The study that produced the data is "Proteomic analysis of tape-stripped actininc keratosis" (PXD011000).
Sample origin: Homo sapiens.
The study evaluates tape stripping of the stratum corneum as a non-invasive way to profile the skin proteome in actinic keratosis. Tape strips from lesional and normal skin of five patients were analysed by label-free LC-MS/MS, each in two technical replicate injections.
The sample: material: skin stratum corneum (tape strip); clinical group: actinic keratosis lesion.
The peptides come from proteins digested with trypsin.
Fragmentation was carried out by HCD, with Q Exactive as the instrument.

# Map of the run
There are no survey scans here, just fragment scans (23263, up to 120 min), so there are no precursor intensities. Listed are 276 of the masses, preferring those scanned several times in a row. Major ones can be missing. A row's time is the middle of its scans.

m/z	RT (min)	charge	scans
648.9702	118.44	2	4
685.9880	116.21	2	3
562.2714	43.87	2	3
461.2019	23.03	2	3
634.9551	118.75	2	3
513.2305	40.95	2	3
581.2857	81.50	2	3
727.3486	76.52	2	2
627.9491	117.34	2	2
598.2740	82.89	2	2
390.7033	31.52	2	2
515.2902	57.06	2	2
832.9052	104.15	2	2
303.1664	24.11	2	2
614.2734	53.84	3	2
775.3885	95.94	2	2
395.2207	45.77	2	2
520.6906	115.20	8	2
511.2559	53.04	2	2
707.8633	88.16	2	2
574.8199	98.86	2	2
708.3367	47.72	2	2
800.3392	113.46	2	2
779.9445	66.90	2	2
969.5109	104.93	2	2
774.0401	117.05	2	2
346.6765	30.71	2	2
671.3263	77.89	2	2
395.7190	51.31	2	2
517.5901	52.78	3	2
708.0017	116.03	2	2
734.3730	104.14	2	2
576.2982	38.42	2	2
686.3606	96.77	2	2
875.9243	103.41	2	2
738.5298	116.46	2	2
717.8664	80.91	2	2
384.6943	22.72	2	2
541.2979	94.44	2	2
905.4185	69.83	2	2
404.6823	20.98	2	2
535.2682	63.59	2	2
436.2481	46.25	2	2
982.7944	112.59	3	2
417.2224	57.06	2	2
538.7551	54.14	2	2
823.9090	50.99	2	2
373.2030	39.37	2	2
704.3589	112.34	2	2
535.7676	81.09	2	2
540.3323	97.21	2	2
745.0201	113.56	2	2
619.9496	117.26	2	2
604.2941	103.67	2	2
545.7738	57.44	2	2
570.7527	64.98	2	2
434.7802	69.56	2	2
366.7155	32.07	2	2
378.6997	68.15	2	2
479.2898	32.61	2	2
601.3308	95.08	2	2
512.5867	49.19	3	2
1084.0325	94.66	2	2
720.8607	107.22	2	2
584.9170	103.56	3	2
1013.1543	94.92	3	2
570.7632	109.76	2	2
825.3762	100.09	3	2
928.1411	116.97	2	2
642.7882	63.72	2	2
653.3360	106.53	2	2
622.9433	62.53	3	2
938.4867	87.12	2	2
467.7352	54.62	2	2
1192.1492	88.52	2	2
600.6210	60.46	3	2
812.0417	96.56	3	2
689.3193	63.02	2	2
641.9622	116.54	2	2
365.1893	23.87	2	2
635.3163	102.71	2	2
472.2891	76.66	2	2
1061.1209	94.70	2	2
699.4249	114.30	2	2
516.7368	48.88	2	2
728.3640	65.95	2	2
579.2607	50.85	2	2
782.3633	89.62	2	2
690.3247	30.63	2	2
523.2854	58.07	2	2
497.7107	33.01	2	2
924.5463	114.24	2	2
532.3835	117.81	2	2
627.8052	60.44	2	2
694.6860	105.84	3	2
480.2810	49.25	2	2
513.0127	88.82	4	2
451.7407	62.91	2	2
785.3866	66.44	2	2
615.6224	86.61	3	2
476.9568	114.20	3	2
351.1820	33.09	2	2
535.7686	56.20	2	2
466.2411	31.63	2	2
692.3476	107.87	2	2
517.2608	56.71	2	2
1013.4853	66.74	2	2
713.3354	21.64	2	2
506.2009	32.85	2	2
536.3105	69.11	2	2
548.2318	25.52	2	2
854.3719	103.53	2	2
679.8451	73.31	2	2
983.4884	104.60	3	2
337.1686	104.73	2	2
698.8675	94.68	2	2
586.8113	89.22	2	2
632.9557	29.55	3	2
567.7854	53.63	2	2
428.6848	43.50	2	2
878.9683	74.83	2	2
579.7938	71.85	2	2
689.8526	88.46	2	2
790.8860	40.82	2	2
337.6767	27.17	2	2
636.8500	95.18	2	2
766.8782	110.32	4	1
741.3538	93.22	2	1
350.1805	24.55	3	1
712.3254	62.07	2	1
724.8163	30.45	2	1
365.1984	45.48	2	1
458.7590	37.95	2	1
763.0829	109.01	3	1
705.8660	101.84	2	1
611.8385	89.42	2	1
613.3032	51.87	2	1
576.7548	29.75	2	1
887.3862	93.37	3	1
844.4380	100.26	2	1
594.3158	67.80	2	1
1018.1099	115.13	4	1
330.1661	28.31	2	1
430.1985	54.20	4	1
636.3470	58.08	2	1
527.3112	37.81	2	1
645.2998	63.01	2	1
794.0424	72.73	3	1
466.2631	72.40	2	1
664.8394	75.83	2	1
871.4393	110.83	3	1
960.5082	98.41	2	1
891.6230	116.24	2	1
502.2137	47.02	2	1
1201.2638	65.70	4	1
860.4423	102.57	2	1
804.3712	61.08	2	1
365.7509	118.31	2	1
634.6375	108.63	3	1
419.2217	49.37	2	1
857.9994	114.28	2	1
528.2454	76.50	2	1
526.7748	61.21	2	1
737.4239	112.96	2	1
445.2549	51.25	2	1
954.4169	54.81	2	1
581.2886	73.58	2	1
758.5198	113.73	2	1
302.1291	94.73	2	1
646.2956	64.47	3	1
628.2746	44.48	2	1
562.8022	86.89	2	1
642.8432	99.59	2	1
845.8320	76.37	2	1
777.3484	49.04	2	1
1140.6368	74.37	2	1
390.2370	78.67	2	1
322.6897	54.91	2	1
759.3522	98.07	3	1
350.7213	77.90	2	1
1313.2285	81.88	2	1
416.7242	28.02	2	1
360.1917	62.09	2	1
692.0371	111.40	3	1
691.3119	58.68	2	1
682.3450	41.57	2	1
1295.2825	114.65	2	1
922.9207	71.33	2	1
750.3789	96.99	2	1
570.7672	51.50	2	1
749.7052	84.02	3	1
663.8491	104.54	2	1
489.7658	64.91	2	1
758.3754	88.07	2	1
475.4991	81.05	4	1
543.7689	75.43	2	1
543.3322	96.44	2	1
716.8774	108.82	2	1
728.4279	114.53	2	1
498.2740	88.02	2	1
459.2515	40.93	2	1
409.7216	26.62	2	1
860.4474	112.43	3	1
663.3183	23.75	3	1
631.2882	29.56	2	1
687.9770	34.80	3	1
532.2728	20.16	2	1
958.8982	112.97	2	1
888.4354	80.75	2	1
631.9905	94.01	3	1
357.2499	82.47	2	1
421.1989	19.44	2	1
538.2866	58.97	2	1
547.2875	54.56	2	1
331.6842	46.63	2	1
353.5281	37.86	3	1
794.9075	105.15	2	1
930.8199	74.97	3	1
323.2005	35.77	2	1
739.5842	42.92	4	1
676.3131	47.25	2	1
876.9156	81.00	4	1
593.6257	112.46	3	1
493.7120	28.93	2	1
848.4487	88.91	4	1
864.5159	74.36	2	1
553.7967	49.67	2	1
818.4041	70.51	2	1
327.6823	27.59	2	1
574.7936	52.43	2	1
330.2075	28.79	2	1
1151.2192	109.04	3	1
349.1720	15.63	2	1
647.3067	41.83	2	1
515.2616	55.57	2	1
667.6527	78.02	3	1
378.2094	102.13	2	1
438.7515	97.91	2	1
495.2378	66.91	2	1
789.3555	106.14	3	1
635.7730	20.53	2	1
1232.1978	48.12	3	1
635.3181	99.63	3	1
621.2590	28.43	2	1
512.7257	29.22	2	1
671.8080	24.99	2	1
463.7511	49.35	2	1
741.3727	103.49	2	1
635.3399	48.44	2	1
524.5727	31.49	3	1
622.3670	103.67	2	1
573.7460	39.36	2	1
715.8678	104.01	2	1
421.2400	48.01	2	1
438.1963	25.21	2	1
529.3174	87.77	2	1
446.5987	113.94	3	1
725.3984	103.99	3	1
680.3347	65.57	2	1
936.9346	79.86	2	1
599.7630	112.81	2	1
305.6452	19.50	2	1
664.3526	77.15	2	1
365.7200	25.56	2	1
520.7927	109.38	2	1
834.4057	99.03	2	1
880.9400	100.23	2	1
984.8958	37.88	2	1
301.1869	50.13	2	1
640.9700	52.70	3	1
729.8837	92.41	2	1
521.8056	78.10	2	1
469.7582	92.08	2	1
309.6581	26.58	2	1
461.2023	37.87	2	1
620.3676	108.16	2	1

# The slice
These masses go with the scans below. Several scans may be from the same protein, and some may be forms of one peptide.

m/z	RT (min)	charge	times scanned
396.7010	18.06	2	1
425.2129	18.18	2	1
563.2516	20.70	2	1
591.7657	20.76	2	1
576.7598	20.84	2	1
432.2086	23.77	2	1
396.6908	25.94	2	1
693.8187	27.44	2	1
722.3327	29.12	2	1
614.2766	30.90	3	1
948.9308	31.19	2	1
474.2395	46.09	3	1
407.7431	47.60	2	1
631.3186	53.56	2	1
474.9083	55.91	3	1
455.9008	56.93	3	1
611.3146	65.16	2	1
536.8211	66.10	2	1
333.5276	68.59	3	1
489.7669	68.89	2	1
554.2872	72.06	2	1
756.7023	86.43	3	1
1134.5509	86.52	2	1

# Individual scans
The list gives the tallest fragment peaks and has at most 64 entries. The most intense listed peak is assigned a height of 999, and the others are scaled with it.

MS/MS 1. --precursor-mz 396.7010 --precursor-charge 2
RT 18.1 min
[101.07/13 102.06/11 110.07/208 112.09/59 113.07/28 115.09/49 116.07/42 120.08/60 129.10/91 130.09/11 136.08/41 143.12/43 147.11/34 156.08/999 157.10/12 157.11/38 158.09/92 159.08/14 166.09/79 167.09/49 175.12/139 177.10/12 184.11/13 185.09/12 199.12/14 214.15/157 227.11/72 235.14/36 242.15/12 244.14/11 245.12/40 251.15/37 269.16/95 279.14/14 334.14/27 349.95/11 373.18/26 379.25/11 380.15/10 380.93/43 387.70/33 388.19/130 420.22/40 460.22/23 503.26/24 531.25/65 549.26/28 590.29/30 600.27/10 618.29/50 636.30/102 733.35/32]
Sequence: RSESASR (confidence 99%)
Assignments:
[101.07/13(?) 102.06/11(immonium E) 110.07/208(?) 112.09/59(immonium R-NH3) 113.07/28(?) 115.09/49(?) 116.07/42(?) 120.08/60(?) 129.10/91(?) 130.09/11(?) 136.08/41(?) 143.12/43(?) 147.11/34(?) 156.08/999(?) 157.10/12(?) 157.11/38(y1-H2O) 158.09/92(y1-NH3) 159.08/14(?) 166.09/79(?) 167.09/49(?) 175.12/139(y1) 177.10/12(?) 184.11/13(?) 185.09/12(?) 199.12/14(?) 214.15/157(?) 227.11/72(b2-NH3) 235.14/36(?) 242.15/12(?) 244.14/11(b2) 245.12/40(y2-NH3) 251.15/37(?) 269.16/95(?) 279.14/14(?) 334.14/27(?) 349.95/11(?) 373.18/26(b3) 379.25/11(?) 380.15/10(?) 380.93/43(?) 387.70/33(prec-H2O 2+) 388.19/130(prec-NH3 2+) 420.22/40(y4) 460.22/23(b4) 503.26/24(a5) 531.25/65(b5) 549.26/28(y5) 590.29/30(a6) 600.27/10(b6-H2O) 618.29/50(b6) 636.30/102(y6) 733.35/32(?)]

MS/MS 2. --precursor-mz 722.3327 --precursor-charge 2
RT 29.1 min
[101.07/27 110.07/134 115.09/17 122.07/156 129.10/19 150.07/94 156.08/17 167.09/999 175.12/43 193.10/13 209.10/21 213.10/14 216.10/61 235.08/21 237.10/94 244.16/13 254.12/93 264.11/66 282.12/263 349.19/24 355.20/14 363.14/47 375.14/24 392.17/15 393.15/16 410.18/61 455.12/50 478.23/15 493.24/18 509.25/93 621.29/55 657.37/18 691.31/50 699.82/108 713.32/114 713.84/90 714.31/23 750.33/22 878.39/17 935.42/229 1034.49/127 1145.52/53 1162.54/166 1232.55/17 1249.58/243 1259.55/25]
Sequence: [Carbamidomethyl]-HSQVGQEQSSGSR (confidence 55%) / H[Carbamidomethyl]SQVGQEQSSGSR (confidence 35%)
Assignments, assuming the first:
[101.07/27(immonium Q) 110.07/134(immonium H) 115.09/17(?) 122.07/156(?) 129.10/19(?) 150.07/94(?) 156.08/17(?) 167.09/999(a1) 175.12/43(y1) 193.10/13(?) 209.10/21(?) 213.10/14(?) 216.10/61(internal-SQ) 235.08/21(?) 237.10/94(?) 244.16/13(?) 254.12/93(a2) 264.11/66(b2-H2O) 282.12/263(b2) 349.19/24(?) 355.20/14(?) 363.14/47(?) 375.14/24(?) 392.17/15(b3-H2O) 393.15/16(b3-NH3) 410.18/61(b3) 455.12/50(?) 478.23/15(?) 493.24/18(y5) 509.25/93(b4) 621.29/55(y6) 657.37/18(?) 691.31/50(?) 699.82/108(?) 713.32/114(prec-H2O 2+) 713.84/90(?) 714.31/23(?) 750.33/22(y7) 878.39/17(y8) 935.42/229(y9) 1034.49/127(y10) 1145.52/53(y11-NH3) 1162.54/166(y11) 1232.55/17(y12-NH3) 1249.58/243(y12) 1259.55/25(?)]

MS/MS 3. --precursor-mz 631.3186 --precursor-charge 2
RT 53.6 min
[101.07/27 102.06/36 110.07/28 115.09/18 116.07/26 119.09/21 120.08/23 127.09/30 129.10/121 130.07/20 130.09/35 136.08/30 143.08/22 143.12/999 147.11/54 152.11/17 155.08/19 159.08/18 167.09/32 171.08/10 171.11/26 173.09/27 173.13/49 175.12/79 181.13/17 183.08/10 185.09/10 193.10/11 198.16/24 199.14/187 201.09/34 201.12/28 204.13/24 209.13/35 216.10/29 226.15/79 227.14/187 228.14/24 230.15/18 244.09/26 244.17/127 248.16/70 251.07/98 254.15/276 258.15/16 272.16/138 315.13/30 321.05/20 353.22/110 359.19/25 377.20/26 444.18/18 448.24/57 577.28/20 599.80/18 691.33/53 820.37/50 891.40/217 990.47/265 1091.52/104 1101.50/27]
Sequence: [Carbamidomethyl]-LTVAENEAETK (confidence 85%) / something else (confidence 15%)
Assignments:
[101.07/27(?) 102.06/36(immonium E) 110.07/28(?) 115.09/18(?) 116.07/26(?) 119.09/21(?) 120.08/23(?) 127.09/30(?) 129.10/121(y1-H2O) 130.07/20(?) 130.09/35(y1-NH3) 136.08/30(?) 143.08/22(?) 143.12/999(a1) 147.11/54(y1) 152.11/17(?) 155.08/19(?) 159.08/18(?) 167.09/32(?) 171.08/10(?) 171.11/26(b1) 173.09/27(internal-AE-CO) 173.13/49(internal-TV-CO) 175.12/79(?) 181.13/17(?) 183.08/10(internal-AE-H2O) 185.09/10(?) 193.10/11(?) 198.16/24(?) 199.14/187(?) 201.09/34(internal-AE) 201.12/28(internal-TV) 204.13/24(?) 209.13/35(?) 216.10/29(internal-EN-CO) 226.15/79(?) 227.14/187(?) 228.14/24(?) 230.15/18(y2-H2O) 244.09/26(internal-EN) 244.17/127(a2) 248.16/70(y2) 251.07/98(?) 254.15/276(b2-H2O) 258.15/16(?) 272.16/138(b2) 315.13/30(internal-AEN) 321.05/20(?) 353.22/110(b3-H2O) 359.19/25(y3-H2O) 377.20/26(y3) 444.18/18(internal-AENE) 448.24/57(y4) 577.28/20(y5) 599.80/18(?) 691.33/53(y6) 820.37/50(y7) 891.40/217(y8) 990.47/265(y9) 1091.52/104(y10) 1101.50/27(?)]

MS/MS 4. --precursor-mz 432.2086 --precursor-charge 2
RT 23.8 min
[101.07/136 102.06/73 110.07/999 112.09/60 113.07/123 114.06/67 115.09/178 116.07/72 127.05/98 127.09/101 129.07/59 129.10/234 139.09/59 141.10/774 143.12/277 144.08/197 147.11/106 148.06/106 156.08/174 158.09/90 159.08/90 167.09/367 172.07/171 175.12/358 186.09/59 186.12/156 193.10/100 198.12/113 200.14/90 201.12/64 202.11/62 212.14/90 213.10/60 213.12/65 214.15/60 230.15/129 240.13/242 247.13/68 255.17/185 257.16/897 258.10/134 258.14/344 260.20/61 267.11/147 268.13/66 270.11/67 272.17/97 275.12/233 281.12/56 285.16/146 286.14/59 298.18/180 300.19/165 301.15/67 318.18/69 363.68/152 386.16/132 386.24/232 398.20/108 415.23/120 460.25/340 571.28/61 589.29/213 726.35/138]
Sequence: HHEPSTR (confidence 95%)
Assignments:
[101.07/136(?) 102.06/73(immonium E) 110.07/999(immonium H) 112.09/60(immonium R-NH3) 113.07/123(?) 114.06/67(?) 115.09/178(?) 116.07/72(?) 127.05/98(?) 127.09/101(?) 129.07/59(?) 129.10/234(?) 139.09/59(?) 141.10/774(?) 143.12/277(?) 144.08/197(?) 147.11/106(?) 148.06/106(?) 156.08/174(?) 158.09/90(y1-NH3) 159.08/90(?) 167.09/367(?) 172.07/171(?) 175.12/358(y1) 186.09/59(?) 186.12/156(?) 193.10/100(?) 198.12/113(?) 200.14/90(?) 201.12/64(?) 202.11/62(?) 212.14/90(?) 213.10/60(?) 213.12/65(?) 214.15/60(?) 230.15/129(?) 240.13/242(?) 247.13/68(a2) 255.17/185(?) 257.16/897(?) 258.10/134(?) 258.14/344(?) 260.20/61(?) 267.11/147(?) 268.13/66(internal-PST-H2O) 270.11/67(?) 272.17/97(?) 275.12/233(b2) 281.12/56(?) 285.16/146(?) 286.14/59(internal-PST) 298.18/180(?) 300.19/165(?) 301.15/67(?) 318.18/69(?) 363.68/152(y6 2+) 386.16/132(b3-H2O) 386.24/232(?) 398.20/108(?) 415.23/120(?) 460.25/340(y4) 571.28/61(y5-H2O) 589.29/213(y5) 726.35/138(y6)]

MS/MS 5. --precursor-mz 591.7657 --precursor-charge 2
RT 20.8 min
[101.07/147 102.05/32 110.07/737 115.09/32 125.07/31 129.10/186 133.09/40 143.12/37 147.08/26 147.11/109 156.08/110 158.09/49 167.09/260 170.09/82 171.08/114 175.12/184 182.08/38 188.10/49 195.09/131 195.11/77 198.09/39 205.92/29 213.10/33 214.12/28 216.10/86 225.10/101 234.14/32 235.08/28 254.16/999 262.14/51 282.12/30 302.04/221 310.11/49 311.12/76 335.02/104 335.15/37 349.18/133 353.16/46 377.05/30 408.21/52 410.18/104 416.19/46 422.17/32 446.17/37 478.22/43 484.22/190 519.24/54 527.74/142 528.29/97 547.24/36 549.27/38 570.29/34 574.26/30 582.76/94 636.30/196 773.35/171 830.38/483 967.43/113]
Sequence: [Carbamidomethyl]-ASHGHSAESSR (confidence 90%)
Assignments:
[101.07/147(a1) 102.05/32(immonium E) 110.07/737(immonium H) 115.09/32(?) 125.07/31(?) 129.10/186(?) 133.09/40(?) 143.12/37(?) 147.08/26(?) 147.11/109(?) 156.08/110(?) 158.09/49(y1-NH3) 167.09/260(internal-HG-CO) 170.09/82(?) 171.08/114(?) 175.12/184(y1) 182.08/38(?) 188.10/49(a2) 195.09/131(internal-HG) 195.11/77(?) 198.09/39(b2-H2O) 205.92/29(?) 213.10/33(?) 214.12/28(?) 216.10/86(b2) 225.10/101(internal-SH) 234.14/32(?) 235.08/28(?) 254.16/999(?) 262.14/51(?) 282.12/30(?) 302.04/221(?) 310.11/49(?) 311.12/76(?) 335.02/104(?) 335.15/37(b3-H2O) 349.18/133(y3) 353.16/46(b3) 377.05/30(?) 408.21/52(?) 410.18/104(b4) 416.19/46(?) 422.17/32(?) 446.17/37(?) 478.22/43(y4) 484.22/190(y9 2+) 519.24/54(?) 527.74/142(y10 2+) 528.29/97(?) 547.24/36(b5) 549.27/38(y5) 570.29/34(?) 574.26/30(?) 582.76/94(prec-H2O 2+) 636.30/196(y6) 773.35/171(y7) 830.38/483(y8) 967.43/113(y9)]

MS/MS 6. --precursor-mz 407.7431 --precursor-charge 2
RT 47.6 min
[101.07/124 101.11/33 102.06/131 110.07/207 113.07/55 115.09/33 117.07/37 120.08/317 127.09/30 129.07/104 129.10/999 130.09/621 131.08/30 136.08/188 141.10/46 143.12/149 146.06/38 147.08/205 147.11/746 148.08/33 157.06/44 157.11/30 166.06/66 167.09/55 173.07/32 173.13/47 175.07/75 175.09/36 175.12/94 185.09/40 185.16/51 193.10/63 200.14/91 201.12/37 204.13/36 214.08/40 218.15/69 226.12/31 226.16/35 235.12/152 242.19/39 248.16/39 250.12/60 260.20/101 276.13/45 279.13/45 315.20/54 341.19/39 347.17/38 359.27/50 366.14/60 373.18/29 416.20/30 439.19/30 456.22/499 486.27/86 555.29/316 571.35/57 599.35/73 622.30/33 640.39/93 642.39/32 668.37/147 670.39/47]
Sequence: RSPDVLK (confidence 99%)
Assignments:
[101.07/124(?) 101.11/33(immonium K) 102.06/131(?) 110.07/207(?) 113.07/55(?) 115.09/33(?) 117.07/37(?) 120.08/317(?) 127.09/30(?) 129.07/104(?) 129.10/999(y1-H2O) 130.09/621(y1-NH3) 131.08/30(?) 136.08/188(?) 141.10/46(?) 143.12/149(?) 146.06/38(?) 147.08/205(?) 147.11/746(y1) 148.08/33(?) 157.06/44(?) 157.11/30(?) 166.06/66(?) 167.09/55(?) 173.07/32(?) 173.13/47(?) 175.07/75(?) 175.09/36(?) 175.12/94(?) 185.09/40(?) 185.16/51(?) 193.10/63(?) 200.14/91(?) 201.12/37(?) 204.13/36(?) 214.08/40(?) 218.15/69(?) 226.12/31(?) 226.16/35(?) 235.12/152(?) 242.19/39(y2-H2O) 248.16/39(?) 250.12/60(?) 260.20/101(y2) 276.13/45(?) 279.13/45(?) 315.20/54(?) 341.19/39(b3) 347.17/38(?) 359.27/50(y3) 366.14/60(?) 373.18/29(?) 416.20/30(?) 439.19/30(b4-NH3) 456.22/499(b4) 486.27/86(?) 555.29/316(b5) 571.35/57(?) 599.35/73(?) 622.30/33(?) 640.39/93(?) 642.39/32(?) 668.37/147(b6) 670.39/47(?)]

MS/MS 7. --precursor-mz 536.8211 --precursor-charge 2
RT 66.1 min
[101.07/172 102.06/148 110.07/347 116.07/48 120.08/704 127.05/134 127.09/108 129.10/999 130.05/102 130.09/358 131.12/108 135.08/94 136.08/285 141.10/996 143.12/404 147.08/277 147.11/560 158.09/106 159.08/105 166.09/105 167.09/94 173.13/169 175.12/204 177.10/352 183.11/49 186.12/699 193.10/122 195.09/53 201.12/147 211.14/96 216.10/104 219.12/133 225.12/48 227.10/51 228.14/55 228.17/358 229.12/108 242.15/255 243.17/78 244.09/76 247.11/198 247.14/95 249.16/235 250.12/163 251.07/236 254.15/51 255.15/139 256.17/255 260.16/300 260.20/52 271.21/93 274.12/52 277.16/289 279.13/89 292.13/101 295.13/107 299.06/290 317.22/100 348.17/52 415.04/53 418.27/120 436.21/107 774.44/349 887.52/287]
Sequence: [Carbamidomethyl]-KINELTGIK (confidence 80%) / K[Carbamidomethyl]INELTGIK (confidence 10%)
Assignments, assuming the first:
[101.07/172(?) 102.06/148(immonium E) 110.07/347(?) 116.07/48(?) 120.08/704(?) 127.05/134(?) 127.09/108(?) 129.10/999(y1-H2O) 130.05/102(?) 130.09/358(y1-NH3) 131.12/108(?) 135.08/94(?) 136.08/285(?) 141.10/996(?) 143.12/404(?) 147.08/277(?) 147.11/560(y1) 158.09/106(?) 159.08/105(?) 166.09/105(?) 167.09/94(?) 173.13/169(?) 175.12/204(?) 177.10/352(?) 183.11/49(?) 186.12/699(b1) 193.10/122(?) 195.09/53(?) 201.12/147(y4-NH3 2+) 211.14/96(?) 216.10/104(?) 219.12/133(?) 225.12/48(?) 227.10/51(?) 228.14/55(?) 228.17/358(?) 229.12/108(?) 242.15/255(?) 243.17/78(y2-NH3) 244.09/76(?) 247.11/198(?) 247.14/95(?) 249.16/235(?) 250.12/163(?) 251.07/236(?) 254.15/51(?) 255.15/139(?) 256.17/255(?) 260.16/300(?) 260.20/52(y2) 271.21/93(a2) 274.12/52(?) 277.16/289(?) 279.13/89(?) 292.13/101(?) 295.13/107(?) 299.06/290(?) 317.22/100(y3) 348.17/52(?) 415.04/53(?) 418.27/120(y4) 436.21/107(?) 774.44/349(y7) 887.52/287(y8)]

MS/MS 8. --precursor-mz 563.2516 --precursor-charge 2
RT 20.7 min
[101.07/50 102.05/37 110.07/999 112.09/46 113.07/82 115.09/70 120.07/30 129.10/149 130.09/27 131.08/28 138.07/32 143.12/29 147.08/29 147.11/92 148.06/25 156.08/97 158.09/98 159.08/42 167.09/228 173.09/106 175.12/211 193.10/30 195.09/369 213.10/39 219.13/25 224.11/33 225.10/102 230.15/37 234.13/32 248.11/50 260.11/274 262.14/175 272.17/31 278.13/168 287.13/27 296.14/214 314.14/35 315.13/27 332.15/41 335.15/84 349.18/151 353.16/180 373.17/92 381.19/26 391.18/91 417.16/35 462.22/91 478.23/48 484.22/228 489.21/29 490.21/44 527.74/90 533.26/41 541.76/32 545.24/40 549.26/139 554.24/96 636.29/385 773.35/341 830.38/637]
Compared with scan 5, the neutral mass is about 57.03 Da lighter. Shared peaks include scan 5's y3, y4, y5, y6, y7, y8, y9 2+ and y10 2+. Moved by the same mass: that scan's b3 to 296.14, b4 to 353.16, b5 to 490.21.
Sequence: ASHGHSAESSR (confidence 90%)
Assignments:
[101.07/50(?) 102.05/37(immonium E) 110.07/999(immonium H) 112.09/46(immonium R-NH3) 113.07/82(?) 115.09/70(?) 120.07/30(?) 129.10/149(?) 130.09/27(?) 131.08/28(a2) 138.07/32(?) 143.12/29(?) 147.08/29(?) 147.11/92(?) 148.06/25(?) 156.08/97(?) 158.09/98(y1-NH3) 159.08/42(b2) 167.09/228(internal-HG-CO) 173.09/106(?) 175.12/211(y1) 193.10/30(?) 195.09/369(internal-HG) 213.10/39(?) 219.13/25(?) 224.11/33(?) 225.10/102(internal-SH) 230.15/37(?) 234.13/32(?) 248.11/50(?) 260.11/274(?) 262.14/175(?) 272.17/31(?) 278.13/168(b3-H2O) 287.13/27(?) 296.14/214(b3) 314.14/35(?) 315.13/27(?) 332.15/41(?) 335.15/84(b4-H2O) 349.18/151(y3) 353.16/180(b4) 373.17/92(?) 381.19/26(?) 391.18/91(?) 417.16/35(?) 462.22/91(a5) 478.23/48(y4) 484.22/228(y9 2+) 489.21/29(?) 490.21/44(b5) 527.74/90(y10 2+) 533.26/41(?) 541.76/32(?) 545.24/40(?) 549.26/139(y5) 554.24/96(prec-H2O 2+) 636.29/385(y6) 773.35/341(y7) 830.38/637(y8)]

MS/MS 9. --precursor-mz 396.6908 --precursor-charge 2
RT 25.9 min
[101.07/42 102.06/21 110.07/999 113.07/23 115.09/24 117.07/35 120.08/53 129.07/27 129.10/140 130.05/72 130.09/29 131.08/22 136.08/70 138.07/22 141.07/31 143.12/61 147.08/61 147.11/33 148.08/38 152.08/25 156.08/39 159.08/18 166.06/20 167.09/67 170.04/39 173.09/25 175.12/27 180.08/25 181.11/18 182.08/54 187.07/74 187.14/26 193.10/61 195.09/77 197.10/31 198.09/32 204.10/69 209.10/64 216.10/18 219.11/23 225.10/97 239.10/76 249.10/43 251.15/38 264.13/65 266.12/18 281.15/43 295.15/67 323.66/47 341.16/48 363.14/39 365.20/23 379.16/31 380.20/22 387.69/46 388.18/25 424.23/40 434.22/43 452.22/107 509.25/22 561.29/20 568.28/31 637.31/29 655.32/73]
Sequence: HSGIGHGQ (confidence 95%)
Assignments:
[101.07/42(immonium Q) 102.06/21(?) 110.07/999(immonium H) 113.07/23(?) 115.09/24(?) 117.07/35(?) 120.08/53(?) 129.07/27(y1-H2O) 129.10/140(?) 130.05/72(y1-NH3) 130.09/29(?) 131.08/22(?) 136.08/70(?) 138.07/22(?) 141.07/31(?) 143.12/61(?) 147.08/61(y1) 147.11/33(?) 148.08/38(?) 152.08/25(?) 156.08/39(?) 159.08/18(?) 166.06/20(?) 167.09/67(internal-GH-CO) 170.04/39(?) 173.09/25(?) 175.12/27(?) 180.08/25(?) 181.11/18(?) 182.08/54(?) 187.07/74(y2-NH3) 187.14/26(?) 193.10/61(?) 195.09/77(internal-GH) 197.10/31(a2) 198.09/32(?) 204.10/69(y2) 209.10/64(?) 216.10/18(?) 219.11/23(?) 225.10/97(b2) 239.10/76(?) 249.10/43(?) 251.15/38(?) 264.13/65(?) 266.12/18(?) 281.15/43(?) 295.15/67(b6 2+) 323.66/47(b7 2+) 341.16/48(y3) 363.14/39(?) 365.20/23(internal-GIGH) 379.16/31(?) 380.20/22(?) 387.69/46(prec-H2O 2+) 388.18/25(prec-NH3 2+) 424.23/40(a5) 434.22/43(b5-H2O) 452.22/107(b5) 509.25/22(?) 561.29/20(?) 568.28/31(y6) 637.31/29(y7-H2O) 655.32/73(y7)]

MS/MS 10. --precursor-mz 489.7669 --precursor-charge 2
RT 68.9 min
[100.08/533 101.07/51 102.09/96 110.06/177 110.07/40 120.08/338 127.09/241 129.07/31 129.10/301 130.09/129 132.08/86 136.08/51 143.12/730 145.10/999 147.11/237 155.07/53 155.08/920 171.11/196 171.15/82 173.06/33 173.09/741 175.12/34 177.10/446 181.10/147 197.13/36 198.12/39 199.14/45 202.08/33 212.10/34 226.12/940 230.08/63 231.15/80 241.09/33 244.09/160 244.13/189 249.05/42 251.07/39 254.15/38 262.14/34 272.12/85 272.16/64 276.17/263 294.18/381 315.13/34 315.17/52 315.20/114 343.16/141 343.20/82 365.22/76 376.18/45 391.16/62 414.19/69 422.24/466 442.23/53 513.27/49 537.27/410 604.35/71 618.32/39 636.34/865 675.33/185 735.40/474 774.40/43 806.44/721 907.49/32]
Sequence: ATAVVDGAFK (confidence 99%)
Assignments:
[100.08/533(?) 101.07/51(internal-GA-CO) 102.09/96(?) 110.06/177(?) 110.07/40(?) 120.08/338(immonium F) 127.09/241(?) 129.07/31(internal-GA) 129.10/301(y1-H2O) 130.09/129(y1-NH3) 132.08/86(?) 136.08/51(?) 143.12/730(internal-AV-CO) 145.10/999(a2) 147.11/237(y1) 155.07/53(?) 155.08/920(b2-H2O) 171.11/196(internal-AV) 171.15/82(internal-VV-CO) 173.06/33(?) 173.09/741(b2) 175.12/34(?) 177.10/446(?) 181.10/147(?) 197.13/36(?) 198.12/39(?) 199.14/45(internal-VV) 202.08/33(?) 212.10/34(?) 226.12/940(b3-H2O) 230.08/63(?) 231.15/80(?) 241.09/33(?) 244.09/160(internal-DGA) 244.13/189(b3) 249.05/42(?) 251.07/39(?) 254.15/38(internal-TAV-H2O) 262.14/34(?) 272.12/85(internal-VDG) 272.16/64(internal-TAV) 276.17/263(y2-H2O) 294.18/381(y2) 315.13/34(?) 315.17/52(?) 315.20/114(a4) 343.16/141(internal-VDGA) 343.20/82(b4) 365.22/76(y3) 376.18/45(?) 391.16/62(internal-DGAF) 414.19/69(?) 422.24/466(y4) 442.23/53(?) 513.27/49(?) 537.27/410(y5) 604.35/71(?) 618.32/39(y6-H2O) 636.34/865(y6) 675.33/185(?) 735.40/474(y7) 774.40/43(?) 806.44/721(y8) 907.49/32(y9)]

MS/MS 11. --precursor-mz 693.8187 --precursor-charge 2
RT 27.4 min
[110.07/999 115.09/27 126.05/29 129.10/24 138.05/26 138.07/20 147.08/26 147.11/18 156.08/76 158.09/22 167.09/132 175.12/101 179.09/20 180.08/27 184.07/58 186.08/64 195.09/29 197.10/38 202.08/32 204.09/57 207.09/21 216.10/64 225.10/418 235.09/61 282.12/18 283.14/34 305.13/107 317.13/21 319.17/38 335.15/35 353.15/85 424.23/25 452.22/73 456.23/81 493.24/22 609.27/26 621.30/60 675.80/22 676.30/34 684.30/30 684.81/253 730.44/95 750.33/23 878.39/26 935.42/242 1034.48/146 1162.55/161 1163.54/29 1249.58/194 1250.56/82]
Sequence: HSQVGQEQSSGSR (confidence 99%)
Assignments:
[110.07/999(immonium H) 115.09/27(?) 126.05/29(?) 129.10/24(?) 138.05/26(?) 138.07/20(?) 147.08/26(?) 147.11/18(?) 156.08/76(?) 158.09/22(y1-NH3) 167.09/132(?) 175.12/101(y1) 179.09/20(?) 180.08/27(?) 184.07/58(?) 186.08/64(?) 195.09/29(?) 197.10/38(a2) 202.08/32(?) 204.09/57(?) 207.09/21(b2-H2O) 216.10/64(internal-SQ) 225.10/418(b2) 235.09/61(?) 282.12/18(?) 283.14/34(?) 305.13/107(?) 317.13/21(?) 319.17/38(y3) 335.15/35(b3-H2O) 353.15/85(b3) 424.23/25(a4) 452.22/73(b4) 456.23/81(?) 493.24/22(y5) 609.27/26(?) 621.30/60(y6) 675.80/22(?) 676.30/34(?) 684.30/30(?) 684.81/253(prec-H2O 2+) 730.44/95(?) 750.33/23(y7) 878.39/26(y8) 935.42/242(y9) 1034.48/146(y10) 1162.55/161(y11) 1163.54/29(?) 1249.58/194(y12) 1250.56/82(?)]

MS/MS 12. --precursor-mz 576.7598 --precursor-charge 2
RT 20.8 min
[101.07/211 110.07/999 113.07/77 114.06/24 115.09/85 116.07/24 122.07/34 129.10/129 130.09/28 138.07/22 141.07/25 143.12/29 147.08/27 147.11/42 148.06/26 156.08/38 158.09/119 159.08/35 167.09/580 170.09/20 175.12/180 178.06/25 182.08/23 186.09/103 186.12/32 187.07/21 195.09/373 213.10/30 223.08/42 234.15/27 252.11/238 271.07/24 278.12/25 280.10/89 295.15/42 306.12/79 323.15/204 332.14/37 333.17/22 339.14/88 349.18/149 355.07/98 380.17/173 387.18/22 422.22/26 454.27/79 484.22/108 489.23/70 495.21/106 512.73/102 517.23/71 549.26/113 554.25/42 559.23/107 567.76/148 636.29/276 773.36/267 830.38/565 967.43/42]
Sequence: [Carbamidomethyl]-AGHGHSAESSR (confidence 90%)
Assignments:
[101.07/211(a1) 110.07/999(immonium H) 113.07/77(?) 114.06/24(?) 115.09/85(?) 116.07/24(?) 122.07/34(?) 129.10/129(?) 130.09/28(?) 138.07/22(?) 141.07/25(internal-SA-H2O) 143.12/29(?) 147.08/27(?) 147.11/42(?) 148.06/26(?) 156.08/38(?) 158.09/119(a2) 159.08/35(internal-SA) 167.09/580(internal-GH-CO) 170.09/20(?) 175.12/180(y1) 178.06/25(?) 182.08/23(?) 186.09/103(b2) 186.12/32(?) 187.07/21(?) 195.09/373(internal-GH) 213.10/30(?) 223.08/42(?) 234.15/27(?) 252.11/238(internal-GHG) 271.07/24(?) 278.12/25(?) 280.10/89(?) 295.15/42(a3) 306.12/79(?) 323.15/204(b3) 332.14/37(internal-HGH) 333.17/22(?) 339.14/88(?) 349.18/149(y3) 355.07/98(?) 380.17/173(b4) 387.18/22(y7 2+) 422.22/26(?) 454.27/79(?) 484.22/108(y9 2+) 489.23/70(a5) 495.21/106(?) 512.73/102(y10 2+) 517.23/71(b5) 549.26/113(y5) 554.25/42(?) 559.23/107(?) 567.76/148(prec-H2O 2+) 636.29/276(y6) 773.36/267(y7) 830.38/565(y8) 967.43/42(y9)]

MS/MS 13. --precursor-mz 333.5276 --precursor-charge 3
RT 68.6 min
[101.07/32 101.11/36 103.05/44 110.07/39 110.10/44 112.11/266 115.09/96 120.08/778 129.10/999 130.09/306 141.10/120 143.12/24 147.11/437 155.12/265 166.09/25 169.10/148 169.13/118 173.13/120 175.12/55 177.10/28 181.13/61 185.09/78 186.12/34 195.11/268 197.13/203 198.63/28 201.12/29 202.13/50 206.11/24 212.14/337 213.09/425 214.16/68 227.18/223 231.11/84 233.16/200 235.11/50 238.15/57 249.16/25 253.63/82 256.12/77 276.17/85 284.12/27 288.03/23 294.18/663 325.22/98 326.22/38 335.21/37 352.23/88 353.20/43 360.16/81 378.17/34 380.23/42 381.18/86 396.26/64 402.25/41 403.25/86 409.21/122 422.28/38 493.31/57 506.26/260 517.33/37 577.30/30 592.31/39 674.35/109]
Sequence: [Delta:H(2)C(2)]-IGKPAPDFK (confidence 85%) / something else (confidence 15%)
Assignments:
[101.07/32(?) 101.11/36(immonium K) 103.05/44(?) 110.07/39(?) 110.10/44(?) 112.11/266(a1) 115.09/96(?) 120.08/778(immonium F) 129.10/999(y1-H2O) 130.09/306(y1-NH3) 141.10/120(internal-PA-CO) 143.12/24(?) 147.11/437(y1) 155.12/265(?) 166.09/25(?) 169.10/148(internal-PA) 169.13/118(a2) 173.13/120(?) 175.12/55(?) 177.10/28(?) 181.13/61(?) 185.09/78(internal-PD-CO) 186.12/34(internal-GK) 195.11/268(?) 197.13/203(b2) 198.63/28(?) 201.12/29(?) 202.13/50(?) 206.11/24(?) 212.14/337(?) 213.09/425(internal-PD) 214.16/68(?) 227.18/223(?) 231.11/84(?) 233.16/200(?) 235.11/50(?) 238.15/57(b5-H2O 2+) 249.16/25(?) 253.63/82(y4 2+) 256.12/77(?) 276.17/85(y2-H2O) 284.12/27(internal-APD) 288.03/23(?) 294.18/663(y2) 325.22/98(b3) 326.22/38(?) 335.21/37(?) 352.23/88(?) 353.20/43(b7 2+) 360.16/81(internal-PDF) 378.17/34(?) 380.23/42(?) 381.18/86(internal-PAPD) 396.26/64(?) 402.25/41(?) 403.25/86(?) 409.21/122(y3) 422.28/38(b4) 493.31/57(b5) 506.26/260(y4) 517.33/37(?) 577.30/30(y5) 592.31/39(?) 674.35/109(y6)]

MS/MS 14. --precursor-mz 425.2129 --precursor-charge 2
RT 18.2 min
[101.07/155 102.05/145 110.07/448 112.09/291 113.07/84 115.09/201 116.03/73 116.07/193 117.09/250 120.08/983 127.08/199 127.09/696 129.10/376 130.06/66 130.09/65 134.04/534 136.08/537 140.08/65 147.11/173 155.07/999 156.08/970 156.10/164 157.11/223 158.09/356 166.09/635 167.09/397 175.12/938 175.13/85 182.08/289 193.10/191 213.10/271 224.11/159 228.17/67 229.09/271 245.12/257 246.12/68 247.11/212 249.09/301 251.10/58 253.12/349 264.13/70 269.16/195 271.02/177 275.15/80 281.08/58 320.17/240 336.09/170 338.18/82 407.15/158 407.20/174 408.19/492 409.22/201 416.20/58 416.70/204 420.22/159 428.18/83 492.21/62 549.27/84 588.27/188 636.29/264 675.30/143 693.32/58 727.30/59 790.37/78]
Sequence: [Carbamidomethyl]-RSESASR (confidence 20%) / RSE[Carbamidomethyl]SASR (confidence 15%) / something else (confidence 65%)
Assignments, assuming the first:
[101.07/155(?) 102.05/145(immonium E) 110.07/448(?) 112.09/291(immonium R-NH3) 113.07/84(?) 115.09/201(?) 116.03/73(?) 116.07/193(?) 117.09/250(?) 120.08/983(?) 127.08/199(?) 127.09/696(?) 129.10/376(?) 130.06/66(?) 130.09/65(?) 134.04/534(?) 136.08/537(?) 140.08/65(?) 147.11/173(?) 155.07/999(?) 156.08/970(?) 156.10/164(?) 157.11/223(y1-H2O) 158.09/356(y1-NH3) 166.09/635(?) 167.09/397(?) 175.12/938(y1) 175.13/85(?) 182.08/289(?) 193.10/191(?) 213.10/271(?) 224.11/159(?) 228.17/67(?) 229.09/271(?) 245.12/257(y2-NH3) 246.12/68(?) 247.11/212(?) 249.09/301(?) 251.10/58(?) 253.12/349(?) 264.13/70(?) 269.16/195(?) 271.02/177(?) 275.15/80(?) 281.08/58(?) 320.17/240(?) 336.09/170(?) 338.18/82(?) 407.15/158(?) 407.20/174(?) 408.19/492(?) 409.22/201(?) 416.20/58(prec-H2O 2+) 416.70/204(prec-NH3 2+) 420.22/159(y4) 428.18/83(?) 492.21/62(?) 549.27/84(y5) 588.27/188(b5) 636.29/264(y6) 675.30/143(b6) 693.32/58(?) 727.30/59(?) 790.37/78(?)]

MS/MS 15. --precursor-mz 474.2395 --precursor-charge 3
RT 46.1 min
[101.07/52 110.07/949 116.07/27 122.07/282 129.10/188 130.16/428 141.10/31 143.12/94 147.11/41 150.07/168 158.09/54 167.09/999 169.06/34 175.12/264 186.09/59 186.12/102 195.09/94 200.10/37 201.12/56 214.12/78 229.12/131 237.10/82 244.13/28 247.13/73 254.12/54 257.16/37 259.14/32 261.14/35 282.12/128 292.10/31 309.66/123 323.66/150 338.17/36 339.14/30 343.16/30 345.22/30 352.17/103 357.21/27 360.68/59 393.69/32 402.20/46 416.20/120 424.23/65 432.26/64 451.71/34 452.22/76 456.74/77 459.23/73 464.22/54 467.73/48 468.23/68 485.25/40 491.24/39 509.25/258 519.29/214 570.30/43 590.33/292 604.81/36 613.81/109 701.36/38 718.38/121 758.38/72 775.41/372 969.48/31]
Sequence: H[Carbamidomethyl]SGIGHGQASSAVR (confidence 65%) / [Carbamidomethyl]-HSGIGHGQASSAVR (confidence 25%)
Assignments, assuming the first:
[101.07/52(immonium Q) 110.07/949(immonium H) 116.07/27(?) 122.07/282(?) 129.10/188(?) 130.16/428(?) 141.10/31(?) 143.12/94(?) 147.11/41(?) 150.07/168(?) 158.09/54(y1-NH3) 167.09/999(a1) 169.06/34(?) 175.12/264(y1) 186.09/59(internal-GQ) 186.12/102(?) 195.09/94(internal-GH) 200.10/37(internal-QA) 201.12/56(?) 214.12/78(?) 229.12/131(?) 237.10/82(?) 244.13/28(?) 247.13/73(?) 254.12/54(a2) 257.16/37(y2-NH3) 259.14/32(?) 261.14/35(?) 282.12/128(b2) 292.10/31(?) 309.66/123(?) 323.66/150(b6 2+) 338.17/36(?) 339.14/30(?) 343.16/30(b7-H2O 2+) 345.22/30(y3) 352.17/103(b7 2+) 357.21/27(?) 360.68/59(?) 393.69/32(?) 402.20/46(?) 416.20/120(b8 2+) 424.23/65(a4) 432.26/64(y4) 451.71/34(b9 2+) 452.22/76(b4) 456.74/77(y9 2+) 459.23/73(?) 464.22/54(?) 467.73/48(?) 468.23/68(prec-H2O 3+) 485.25/40(y10 2+) 491.24/39(b5-H2O) 509.25/258(b5) 519.29/214(y5) 570.30/43(y12 2+) 590.33/292(y6) 604.81/36(y13-H2O 2+) 613.81/109(y13 2+) 701.36/38(y7-NH3) 718.38/121(y7) 758.38/72(y8-NH3) 775.41/372(y8) 969.48/31(y10)]

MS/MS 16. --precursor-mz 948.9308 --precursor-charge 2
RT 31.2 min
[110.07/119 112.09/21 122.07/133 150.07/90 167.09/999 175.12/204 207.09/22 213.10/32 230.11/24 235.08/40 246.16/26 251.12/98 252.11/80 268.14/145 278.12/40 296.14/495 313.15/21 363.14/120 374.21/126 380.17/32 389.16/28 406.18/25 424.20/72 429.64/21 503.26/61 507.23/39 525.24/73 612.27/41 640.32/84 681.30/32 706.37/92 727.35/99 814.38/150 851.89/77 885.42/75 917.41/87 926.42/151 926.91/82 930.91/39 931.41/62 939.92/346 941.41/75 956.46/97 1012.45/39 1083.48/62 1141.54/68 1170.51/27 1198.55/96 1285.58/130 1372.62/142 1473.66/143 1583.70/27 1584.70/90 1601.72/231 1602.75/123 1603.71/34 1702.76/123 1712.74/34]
Sequence: H[Carbamidomethyl]TQTSSGGQAASSHEQAR (confidence 65%) / [Carbamidomethyl]-HTQTSSGGQAASSHEQAR (confidence 25%)
Assignments, assuming the first:
[110.07/119(immonium H) 112.09/21(immonium R-NH3) 122.07/133(?) 150.07/90(?) 167.09/999(a1) 175.12/204(y1) 207.09/22(?) 213.10/32(?) 230.11/24(internal-TQ) 235.08/40(?) 246.16/26(y2) 251.12/98(?) 252.11/80(?) 268.14/145(a2) 278.12/40(b2-H2O) 296.14/495(b2) 313.15/21(?) 363.14/120(?) 374.21/126(y3) 380.17/32(?) 389.16/28(?) 406.18/25(b3-H2O) 424.20/72(b3) 429.64/21(?) 503.26/61(y4) 507.23/39(b4-H2O) 525.24/73(b4) 612.27/41(b5) 640.32/84(y5) 681.30/32(b6-H2O) 706.37/92(?) 727.35/99(y6) 814.38/150(y7) 851.89/77(y17 2+) 885.42/75(y8) 917.41/87(?) 926.42/151(?) 926.91/82(?) 930.91/39(?) 931.41/62(?) 939.92/346(prec-H2O 2+) 941.41/75(b9) 956.46/97(y9) 1012.45/39(b10) 1083.48/62(b11) 1141.54/68(y11) 1170.51/27(b12) 1198.55/96(y12) 1285.58/130(y13) 1372.62/142(y14) 1473.66/143(y15) 1583.70/27(y16-H2O) 1584.70/90(y16-NH3) 1601.72/231(y16) 1602.75/123(?) 1603.71/34(?) 1702.76/123(y17) 1712.74/34(?)]

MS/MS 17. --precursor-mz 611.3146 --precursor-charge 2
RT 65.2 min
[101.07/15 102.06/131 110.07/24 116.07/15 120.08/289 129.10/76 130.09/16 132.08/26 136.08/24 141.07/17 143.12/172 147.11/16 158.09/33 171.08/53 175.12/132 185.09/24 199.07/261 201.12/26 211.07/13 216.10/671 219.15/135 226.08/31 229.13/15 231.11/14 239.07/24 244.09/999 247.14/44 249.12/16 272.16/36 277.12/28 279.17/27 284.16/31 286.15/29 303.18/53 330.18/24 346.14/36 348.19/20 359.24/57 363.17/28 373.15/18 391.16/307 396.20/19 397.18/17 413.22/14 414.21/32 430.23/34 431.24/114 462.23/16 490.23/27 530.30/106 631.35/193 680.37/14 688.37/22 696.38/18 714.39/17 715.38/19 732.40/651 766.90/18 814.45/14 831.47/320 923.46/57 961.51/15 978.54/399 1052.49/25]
Sequence: [Carbamidomethyl]-GEFVTTVQQR (confidence 55%) / GE[Carbamidomethyl]FVTTVQQR (confidence 15%) / something else (confidence 30%)
Assignments, assuming the first:
[101.07/15(immonium Q) 102.06/131(immonium E) 110.07/24(?) 116.07/15(?) 120.08/289(immonium F) 129.10/76(?) 130.09/16(?) 132.08/26(?) 136.08/24(?) 141.07/17(?) 143.12/172(?) 147.11/16(?) 158.09/33(y1-NH3) 171.08/53(?) 175.12/132(y1) 185.09/24(?) 199.07/261(?) 201.12/26(internal-VT) 211.07/13(?) 216.10/671(a2) 219.15/135(internal-FV-CO) 226.08/31(b2-H2O) 229.13/15(?) 231.11/14(?) 239.07/24(?) 244.09/999(b2) 247.14/44(internal-FV) 249.12/16(internal-EF-CO) 272.16/36(?) 277.12/28(internal-EF) 279.17/27(?) 284.16/31(?) 286.15/29(y2-NH3) 303.18/53(y2) 330.18/24(internal-FVT-H2O) 346.14/36(?) 348.19/20(internal-FVT) 359.24/57(?) 363.17/28(a3) 373.15/18(b3-H2O) 391.16/307(b3) 396.20/19(?) 397.18/17(?) 413.22/14(y3-H2O) 414.21/32(y3-NH3) 430.23/34(internal-TTVQ) 431.24/114(y3) 462.23/16(a4) 490.23/27(b4) 530.30/106(y4) 631.35/193(y5) 680.37/14(?) 688.37/22(?) 696.38/18(?) 714.39/17(y6-H2O) 715.38/19(y6-NH3) 732.40/651(y6) 766.90/18(?) 814.45/14(y7-NH3) 831.47/320(y7) 923.46/57(?) 961.51/15(y8-NH3) 978.54/399(y8) 1052.49/25(?)]

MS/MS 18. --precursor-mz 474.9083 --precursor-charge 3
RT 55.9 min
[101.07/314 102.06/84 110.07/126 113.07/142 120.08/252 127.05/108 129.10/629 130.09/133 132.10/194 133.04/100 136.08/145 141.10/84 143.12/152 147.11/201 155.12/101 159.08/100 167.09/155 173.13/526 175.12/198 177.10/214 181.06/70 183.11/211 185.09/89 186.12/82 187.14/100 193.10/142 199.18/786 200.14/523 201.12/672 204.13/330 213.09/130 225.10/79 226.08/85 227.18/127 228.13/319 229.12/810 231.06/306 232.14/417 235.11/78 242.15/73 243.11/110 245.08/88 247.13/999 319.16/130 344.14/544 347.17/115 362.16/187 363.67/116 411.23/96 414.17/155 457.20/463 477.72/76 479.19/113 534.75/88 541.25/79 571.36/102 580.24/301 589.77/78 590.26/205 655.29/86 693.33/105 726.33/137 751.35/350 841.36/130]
Sequence: LIQNLDANH[Carbamidomethyl]DGR (confidence 90%)
Assignments:
[101.07/314(immonium Q) 102.06/84(?) 110.07/126(immonium H) 113.07/142(?) 120.08/252(?) 127.05/108(?) 129.10/629(?) 130.09/133(?) 132.10/194(?) 133.04/100(?) 136.08/145(?) 141.10/84(?) 143.12/152(?) 147.11/201(?) 155.12/101(?) 159.08/100(?) 167.09/155(?) 173.13/526(?) 175.12/198(y1) 177.10/214(?) 181.06/70(?) 183.11/211(?) 185.09/89(?) 186.12/82(?) 187.14/100(?) 193.10/142(?) 199.18/786(a2) 200.14/523(?) 201.12/672(?) 204.13/330(?) 213.09/130(?) 225.10/79(?) 226.08/85(?) 227.18/127(b2) 228.13/319(?) 229.12/810(?) 231.06/306(?) 232.14/417(y2) 235.11/78(?) 242.15/73(?) 243.11/110(?) 245.08/88(?) 247.13/999(?) 319.16/130(?) 344.14/544(?) 347.17/115(y3) 362.16/187(?) 363.67/116(y6 2+) 411.23/96(?) 414.17/155(?) 457.20/463(?) 477.72/76(y8 2+) 479.19/113(?) 534.75/88(y9 2+) 541.25/79(y4) 571.36/102(?) 580.24/301(?) 589.77/78(y10-H2O 2+) 590.26/205(y10-NH3 2+) 655.29/86(y5) 693.33/105(?) 726.33/137(y6) 751.35/350(?) 841.36/130(y7)]

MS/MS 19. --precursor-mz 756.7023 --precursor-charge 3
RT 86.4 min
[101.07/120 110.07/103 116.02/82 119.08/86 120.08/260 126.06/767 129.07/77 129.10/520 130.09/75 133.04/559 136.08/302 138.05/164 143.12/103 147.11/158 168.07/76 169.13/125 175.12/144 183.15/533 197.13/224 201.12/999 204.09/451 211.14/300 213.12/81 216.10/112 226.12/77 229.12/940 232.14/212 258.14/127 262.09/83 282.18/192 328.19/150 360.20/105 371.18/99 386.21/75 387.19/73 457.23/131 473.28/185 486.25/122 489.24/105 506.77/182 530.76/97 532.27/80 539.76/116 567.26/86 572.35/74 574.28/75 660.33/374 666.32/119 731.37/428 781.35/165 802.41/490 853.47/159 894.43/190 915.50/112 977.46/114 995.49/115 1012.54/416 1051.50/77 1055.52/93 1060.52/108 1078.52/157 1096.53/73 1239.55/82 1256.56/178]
Sequence: VTGDH[Carbamidomethyl]VDLTTC[Carbamidomethyl]PLAAGAQQEK (confidence 65%) / VTGD[Carbamidomethyl]HVDLTTC[Carbamidomethyl]PLAAGAQQEK (confidence 5%) / something else (confidence 30%)
Assignments, assuming the first:
[101.07/120(immonium Q) 110.07/103(immonium H) 116.02/82(?) 119.08/86(?) 120.08/260(?) 126.06/767(?) 129.07/77(?) 129.10/520(y1-H2O) 130.09/75(y1-NH3) 133.04/559(immonium C(cam)) 136.08/302(?) 138.05/164(?) 143.12/103(?) 147.11/158(y1) 168.07/76(?) 169.13/125(?) 175.12/144(?) 183.15/533(?) 197.13/224(?) 201.12/999(b2) 204.09/451(?) 211.14/300(?) 213.12/81(?) 216.10/112(?) 226.12/77(?) 229.12/940(?) 232.14/212(?) 258.14/127(b3) 262.09/83(?) 282.18/192(internal-PLA) 328.19/150(internal-VDL) 360.20/105(?) 371.18/99(internal-C[Carbamidomethyl]PL) 386.21/75(y3-H2O) 387.19/73(y3-NH3) 457.23/131(?) 473.28/185(?) 486.25/122(?) 489.24/105(b9-H2O 2+) 506.77/182(y10 2+) 530.76/97(?) 532.27/80(y4) 539.76/116(b10-H2O 2+) 567.26/86(b5) 572.35/74(?) 574.28/75(?) 660.33/374(y6) 666.32/119(b6) 731.37/428(y7) 781.35/165(b7) 802.41/490(y8) 853.47/159(?) 894.43/190(b8) 915.50/112(y9) 977.46/114(b9-H2O) 995.49/115(b9) 1012.54/416(y10) 1051.50/77(?) 1055.52/93(?) 1060.52/108(?) 1078.52/157(b10-H2O) 1096.53/73(b10) 1239.55/82(?) 1256.56/178(b11)]

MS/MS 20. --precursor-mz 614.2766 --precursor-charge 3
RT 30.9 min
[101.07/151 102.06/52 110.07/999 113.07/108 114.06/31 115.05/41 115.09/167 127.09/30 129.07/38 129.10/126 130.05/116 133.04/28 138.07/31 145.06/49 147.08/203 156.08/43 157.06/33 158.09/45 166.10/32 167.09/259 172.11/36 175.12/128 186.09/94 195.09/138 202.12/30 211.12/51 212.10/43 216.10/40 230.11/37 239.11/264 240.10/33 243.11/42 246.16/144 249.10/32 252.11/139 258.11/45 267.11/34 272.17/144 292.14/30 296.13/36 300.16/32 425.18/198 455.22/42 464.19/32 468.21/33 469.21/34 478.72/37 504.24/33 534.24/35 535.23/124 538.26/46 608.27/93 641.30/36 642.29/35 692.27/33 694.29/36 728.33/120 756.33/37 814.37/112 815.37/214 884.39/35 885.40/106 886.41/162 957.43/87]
Sequence: HTQTSSGGQAASSHEQ[Deamidated]AR (confidence 98%)
Assignments:
[101.07/151(immonium Q) 102.06/52(immonium E) 110.07/999(immonium H) 113.07/108(?) 114.06/31(?) 115.05/41(internal-GG) 115.09/167(?) 127.09/30(?) 129.07/38(?) 129.10/126(?) 130.05/116(?) 133.04/28(?) 138.07/31(?) 145.06/49(internal-SG) 147.08/203(?) 156.08/43(?) 157.06/33(?) 158.09/45(y1-NH3) 166.10/32(?) 167.09/259(?) 172.11/36(?) 175.12/128(y1) 186.09/94(internal-GQ) 195.09/138(?) 202.12/30(internal-TQ-CO) 211.12/51(a2) 212.10/43(internal-TQ-H2O) 216.10/40(?) 230.11/37(internal-TQ) 239.11/264(b2) 240.10/33(?) 243.11/42(internal-GGQ) 246.16/144(y2) 249.10/32(internal-HE-H2O) 252.11/139(?) 258.11/45(?) 267.11/34(internal-HE) 272.17/144(?) 292.14/30(?) 296.13/36(?) 300.16/32(?) 425.18/198(?) 455.22/42(?) 464.19/32(?) 468.21/33(?) 469.21/34(b10-H2O 2+) 478.72/37(?) 504.24/33(y4) 534.24/35(y10-H2O 2+) 535.23/124(?) 538.26/46(?) 608.27/93(prec-H2O 3+) 641.30/36(y5) 642.29/35(b6) 692.27/33(?) 694.29/36(?) 728.33/120(y6) 756.33/37(b8) 814.37/112(?) 815.37/214(y7) 884.39/35(b9) 885.40/106(?) 886.41/162(y8) 957.43/87(y9)]

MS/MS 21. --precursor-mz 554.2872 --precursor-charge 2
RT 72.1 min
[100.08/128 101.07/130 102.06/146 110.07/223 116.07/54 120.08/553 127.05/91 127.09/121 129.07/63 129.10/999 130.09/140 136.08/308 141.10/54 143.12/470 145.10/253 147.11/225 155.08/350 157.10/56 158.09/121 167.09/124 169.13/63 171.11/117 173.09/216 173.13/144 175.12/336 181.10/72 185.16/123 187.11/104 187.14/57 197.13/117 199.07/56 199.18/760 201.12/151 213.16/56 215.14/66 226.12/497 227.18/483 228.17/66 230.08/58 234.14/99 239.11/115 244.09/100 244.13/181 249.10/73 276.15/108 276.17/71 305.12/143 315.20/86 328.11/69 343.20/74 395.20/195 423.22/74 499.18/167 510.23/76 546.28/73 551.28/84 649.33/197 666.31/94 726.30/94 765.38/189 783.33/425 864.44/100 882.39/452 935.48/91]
Relative to scan 10, this peptide measures about 129.04 Da heavier. The peaks in common include that scan's b2, b3 and b4. Moved by the same mass: that scan's y1 to 276.15 (y2 here), y2 to 423.22 (y3 here), y4 to 551.28 (y5 here), y5 to 666.31 (y6 here), y6 to 765.38 (y7 here).
Sequence: ATAVVDGAFKE (confidence 99%)
Assignments:
[100.08/128(?) 101.07/130(?) 102.06/146(immonium E) 110.07/223(?) 116.07/54(?) 120.08/553(immonium F) 127.05/91(?) 127.09/121(?) 129.07/63(?) 129.10/999(?) 130.09/140(?) 136.08/308(?) 141.10/54(?) 143.12/470(?) 145.10/253(a2) 147.11/225(?) 155.08/350(b2-H2O) 157.10/56(?) 158.09/121(?) 167.09/124(?) 169.13/63(?) 171.11/117(?) 173.09/216(b2) 173.13/144(?) 175.12/336(?) 181.10/72(?) 185.16/123(?) 187.11/104(?) 187.14/57(?) 197.13/117(?) 199.07/56(?) 199.18/760(?) 201.12/151(?) 213.16/56(?) 215.14/66(?) 226.12/497(b3-H2O) 227.18/483(?) 228.17/66(?) 230.08/58(?) 234.14/99(?) 239.11/115(?) 244.09/100(internal-DGA) 244.13/181(b3) 249.10/73(?) 276.15/108(y2) 276.17/71(?) 305.12/143(?) 315.20/86(a4) 328.11/69(?) 343.20/74(b4) 395.20/195(?) 423.22/74(y3) 499.18/167(?) 510.23/76(?) 546.28/73(?) 551.28/84(y5) 649.33/197(?) 666.31/94(y6) 726.30/94(?) 765.38/189(y7) 783.33/425(?) 864.44/100(y8) 882.39/452(?) 935.48/91(y9)]

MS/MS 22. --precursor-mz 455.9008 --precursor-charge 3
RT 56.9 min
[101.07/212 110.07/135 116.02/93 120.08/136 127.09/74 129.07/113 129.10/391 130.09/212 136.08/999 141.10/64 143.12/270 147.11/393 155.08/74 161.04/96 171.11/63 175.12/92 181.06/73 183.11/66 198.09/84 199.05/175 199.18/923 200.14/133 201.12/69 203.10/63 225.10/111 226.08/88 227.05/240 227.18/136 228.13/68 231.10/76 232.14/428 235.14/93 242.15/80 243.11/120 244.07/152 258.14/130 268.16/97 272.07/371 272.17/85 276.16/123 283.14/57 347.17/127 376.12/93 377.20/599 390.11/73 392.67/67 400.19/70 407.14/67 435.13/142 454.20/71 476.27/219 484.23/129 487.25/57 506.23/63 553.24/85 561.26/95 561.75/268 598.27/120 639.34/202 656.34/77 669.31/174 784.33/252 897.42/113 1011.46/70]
Relative to scan 18, the neutral mass is about 57.02 Da lighter. Recurring here: that scan's b2, y1, y2 and y3. Moved by the same mass, divided by the ion's charge: that scan's y4 to 484.23, y5 to 598.27, y6 to 669.31, y7 to 784.33, y9 2+ to 506.23.
Sequence: LIQNLDANHDGR (confidence 99%)
Assignments:
[101.07/212(immonium Q) 110.07/135(immonium H) 116.02/93(?) 120.08/136(?) 127.09/74(?) 129.07/113(?) 129.10/391(?) 130.09/212(?) 136.08/999(?) 141.10/64(?) 143.12/270(?) 147.11/393(?) 155.08/74(?) 161.04/96(?) 171.11/63(?) 175.12/92(y1) 181.06/73(?) 183.11/66(?) 198.09/84(?) 199.05/175(?) 199.18/923(a2) 200.14/133(?) 201.12/69(?) 203.10/63(?) 225.10/111(?) 226.08/88(?) 227.05/240(?) 227.18/136(b2) 228.13/68(?) 231.10/76(?) 232.14/428(y2) 235.14/93(?) 242.15/80(?) 243.11/120(?) 244.07/152(?) 258.14/130(?) 268.16/97(?) 272.07/371(?) 272.17/85(?) 276.16/123(?) 283.14/57(?) 347.17/127(y3) 376.12/93(?) 377.20/599(?) 390.11/73(?) 392.67/67(y7 2+) 400.19/70(?) 407.14/67(?) 435.13/142(?) 454.20/71(?) 476.27/219(?) 484.23/129(y4) 487.25/57(?) 506.23/63(y9 2+) 553.24/85(?) 561.26/95(y10-H2O 2+) 561.75/268(y10-NH3 2+) 598.27/120(y5) 639.34/202(?) 656.34/77(?) 669.31/174(y6) 784.33/252(y7) 897.42/113(y8) 1011.46/70(y9)]

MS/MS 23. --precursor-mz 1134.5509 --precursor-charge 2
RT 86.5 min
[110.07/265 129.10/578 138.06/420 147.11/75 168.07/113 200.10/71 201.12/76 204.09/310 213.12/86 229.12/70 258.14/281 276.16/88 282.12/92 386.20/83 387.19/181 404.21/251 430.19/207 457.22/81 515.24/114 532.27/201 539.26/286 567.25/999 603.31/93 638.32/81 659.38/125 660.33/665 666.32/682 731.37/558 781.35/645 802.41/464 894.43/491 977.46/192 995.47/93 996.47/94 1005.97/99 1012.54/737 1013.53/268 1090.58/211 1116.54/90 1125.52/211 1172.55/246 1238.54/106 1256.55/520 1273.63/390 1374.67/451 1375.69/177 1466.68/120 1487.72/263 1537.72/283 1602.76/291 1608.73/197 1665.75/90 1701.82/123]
Sequence: [Carbamidomethyl]-VTGDHVDLTTC[Carbamidomethyl]PLAAGAQQEK (confidence 70%) / something else (confidence 30%)
Assignments:
[110.07/265(immonium H) 129.10/578(a1) 138.06/420(?) 147.11/75(y1) 168.07/113(?) 200.10/71(internal-AQ) 201.12/76(internal-DL-CO) 204.09/310(?) 213.12/86(?) 229.12/70(internal-DL) 258.14/281(b2) 276.16/88(y2) 282.12/92(?) 386.20/83(y3-H2O) 387.19/181(y3-NH3) 404.21/251(y3) 430.19/207(b4) 457.22/81(?) 515.24/114(y4-NH3) 532.27/201(y4) 539.26/286(a5) 567.25/999(b5) 603.31/93(y5) 638.32/81(a6) 659.38/125(?) 660.33/665(y6) 666.32/682(b6) 731.37/558(y7) 781.35/645(b7) 802.41/464(y8) 894.43/491(b8) 977.46/192(y18 2+) 995.47/93(b9) 996.47/94(b9 iso1) 1005.97/99(y19 2+) 1012.54/737(y10) 1013.53/268(?) 1090.58/211(?) 1116.54/90(?) 1125.52/211(prec-H2O 2+) 1172.55/246(y11) 1238.54/106(b11-H2O) 1256.55/520(b11) 1273.63/390(y12) 1374.67/451(y13) 1375.69/177(?) 1466.68/120(b13) 1487.72/263(?) 1537.72/283(b14) 1602.76/291(y15) 1608.73/197(?) 1665.75/90(?) 1701.82/123(y16)]

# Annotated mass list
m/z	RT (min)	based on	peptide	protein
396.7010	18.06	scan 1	RSESASR	FLG
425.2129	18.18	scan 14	[Carbamidomethyl]-RSESASR (only a guess)	FLG, if the peptide is right
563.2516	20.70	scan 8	ASHGHSAESSR	FLG
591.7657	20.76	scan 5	[Carbamidomethyl]-ASHGHSAESSR	FLG
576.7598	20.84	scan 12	[Carbamidomethyl]-AGHGHSAESSR	FLG
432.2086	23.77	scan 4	HHEPSTR	FLG
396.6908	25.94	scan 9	HSGIGHGQ	FLG
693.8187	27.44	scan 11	HSQVGQEQSSGSR	FLG
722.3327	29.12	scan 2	[Carbamidomethyl]-HSQVGQEQSSGSR (site uncertain)	FLG
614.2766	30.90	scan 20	HTQTSSGGQAASSHEQ[Deamidated]AR	FLG
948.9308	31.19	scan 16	H[Carbamidomethyl]TQTSSGGQAASSHEQAR (site uncertain)	FLG
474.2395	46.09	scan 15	H[Carbamidomethyl]SGIGHGQASSAVR (site uncertain)	FLG
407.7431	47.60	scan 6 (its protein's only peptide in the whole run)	RSPDVLK	CLIC3 (rests on one peptide)
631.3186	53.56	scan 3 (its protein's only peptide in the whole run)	[Carbamidomethyl]-LTVAENEAETK	EPRS1 (rests on one peptide)
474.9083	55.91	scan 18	LIQNLDANH[Carbamidomethyl]DGR	S100A16
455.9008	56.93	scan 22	LIQNLDANHDGR	S100A16
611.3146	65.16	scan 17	[Carbamidomethyl]-GEFVTTVQQR (uncertain)	MDH1, if the peptide is right
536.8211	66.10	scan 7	[Carbamidomethyl]-KINELTGIK (site uncertain)	PSMC2
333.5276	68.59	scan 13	[Delta:H(2)C(2)]-IGKPAPDFK	PRDX2
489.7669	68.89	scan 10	ATAVVDGAFK	PRDX2
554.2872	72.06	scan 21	ATAVVDGAFKE	PRDX2
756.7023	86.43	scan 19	VTGDH[Carbamidomethyl]VDLTTC[Carbamidomethyl]PLAAGAQQEK (uncertain)	CST6, if the peptide is right
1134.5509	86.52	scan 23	[Carbamidomethyl]-VTGDHVDLTTC[Carbamidomethyl]PLAAGAQQEK (uncertain)	CST6, if the peptide is right

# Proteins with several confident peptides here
- Scans 1, 2, 4, 5, 8, 9, 11, 12, 15, 16 and 20: 8 peptides of Filaggrin (FLG, P20930). These scans cover residues 1249-1261, 1561-1567, 1610-1616, 1641-1651, 2019-2032, 2290-2300 and 2630-2647 of its 4061 residues. Scan 14 may belong here too.
- Scans 10, 13 and 21: 3 peptides of Peroxiredoxin-2 (PRDX2, P32119). These scans cover residues 8-27 of its 198 residues.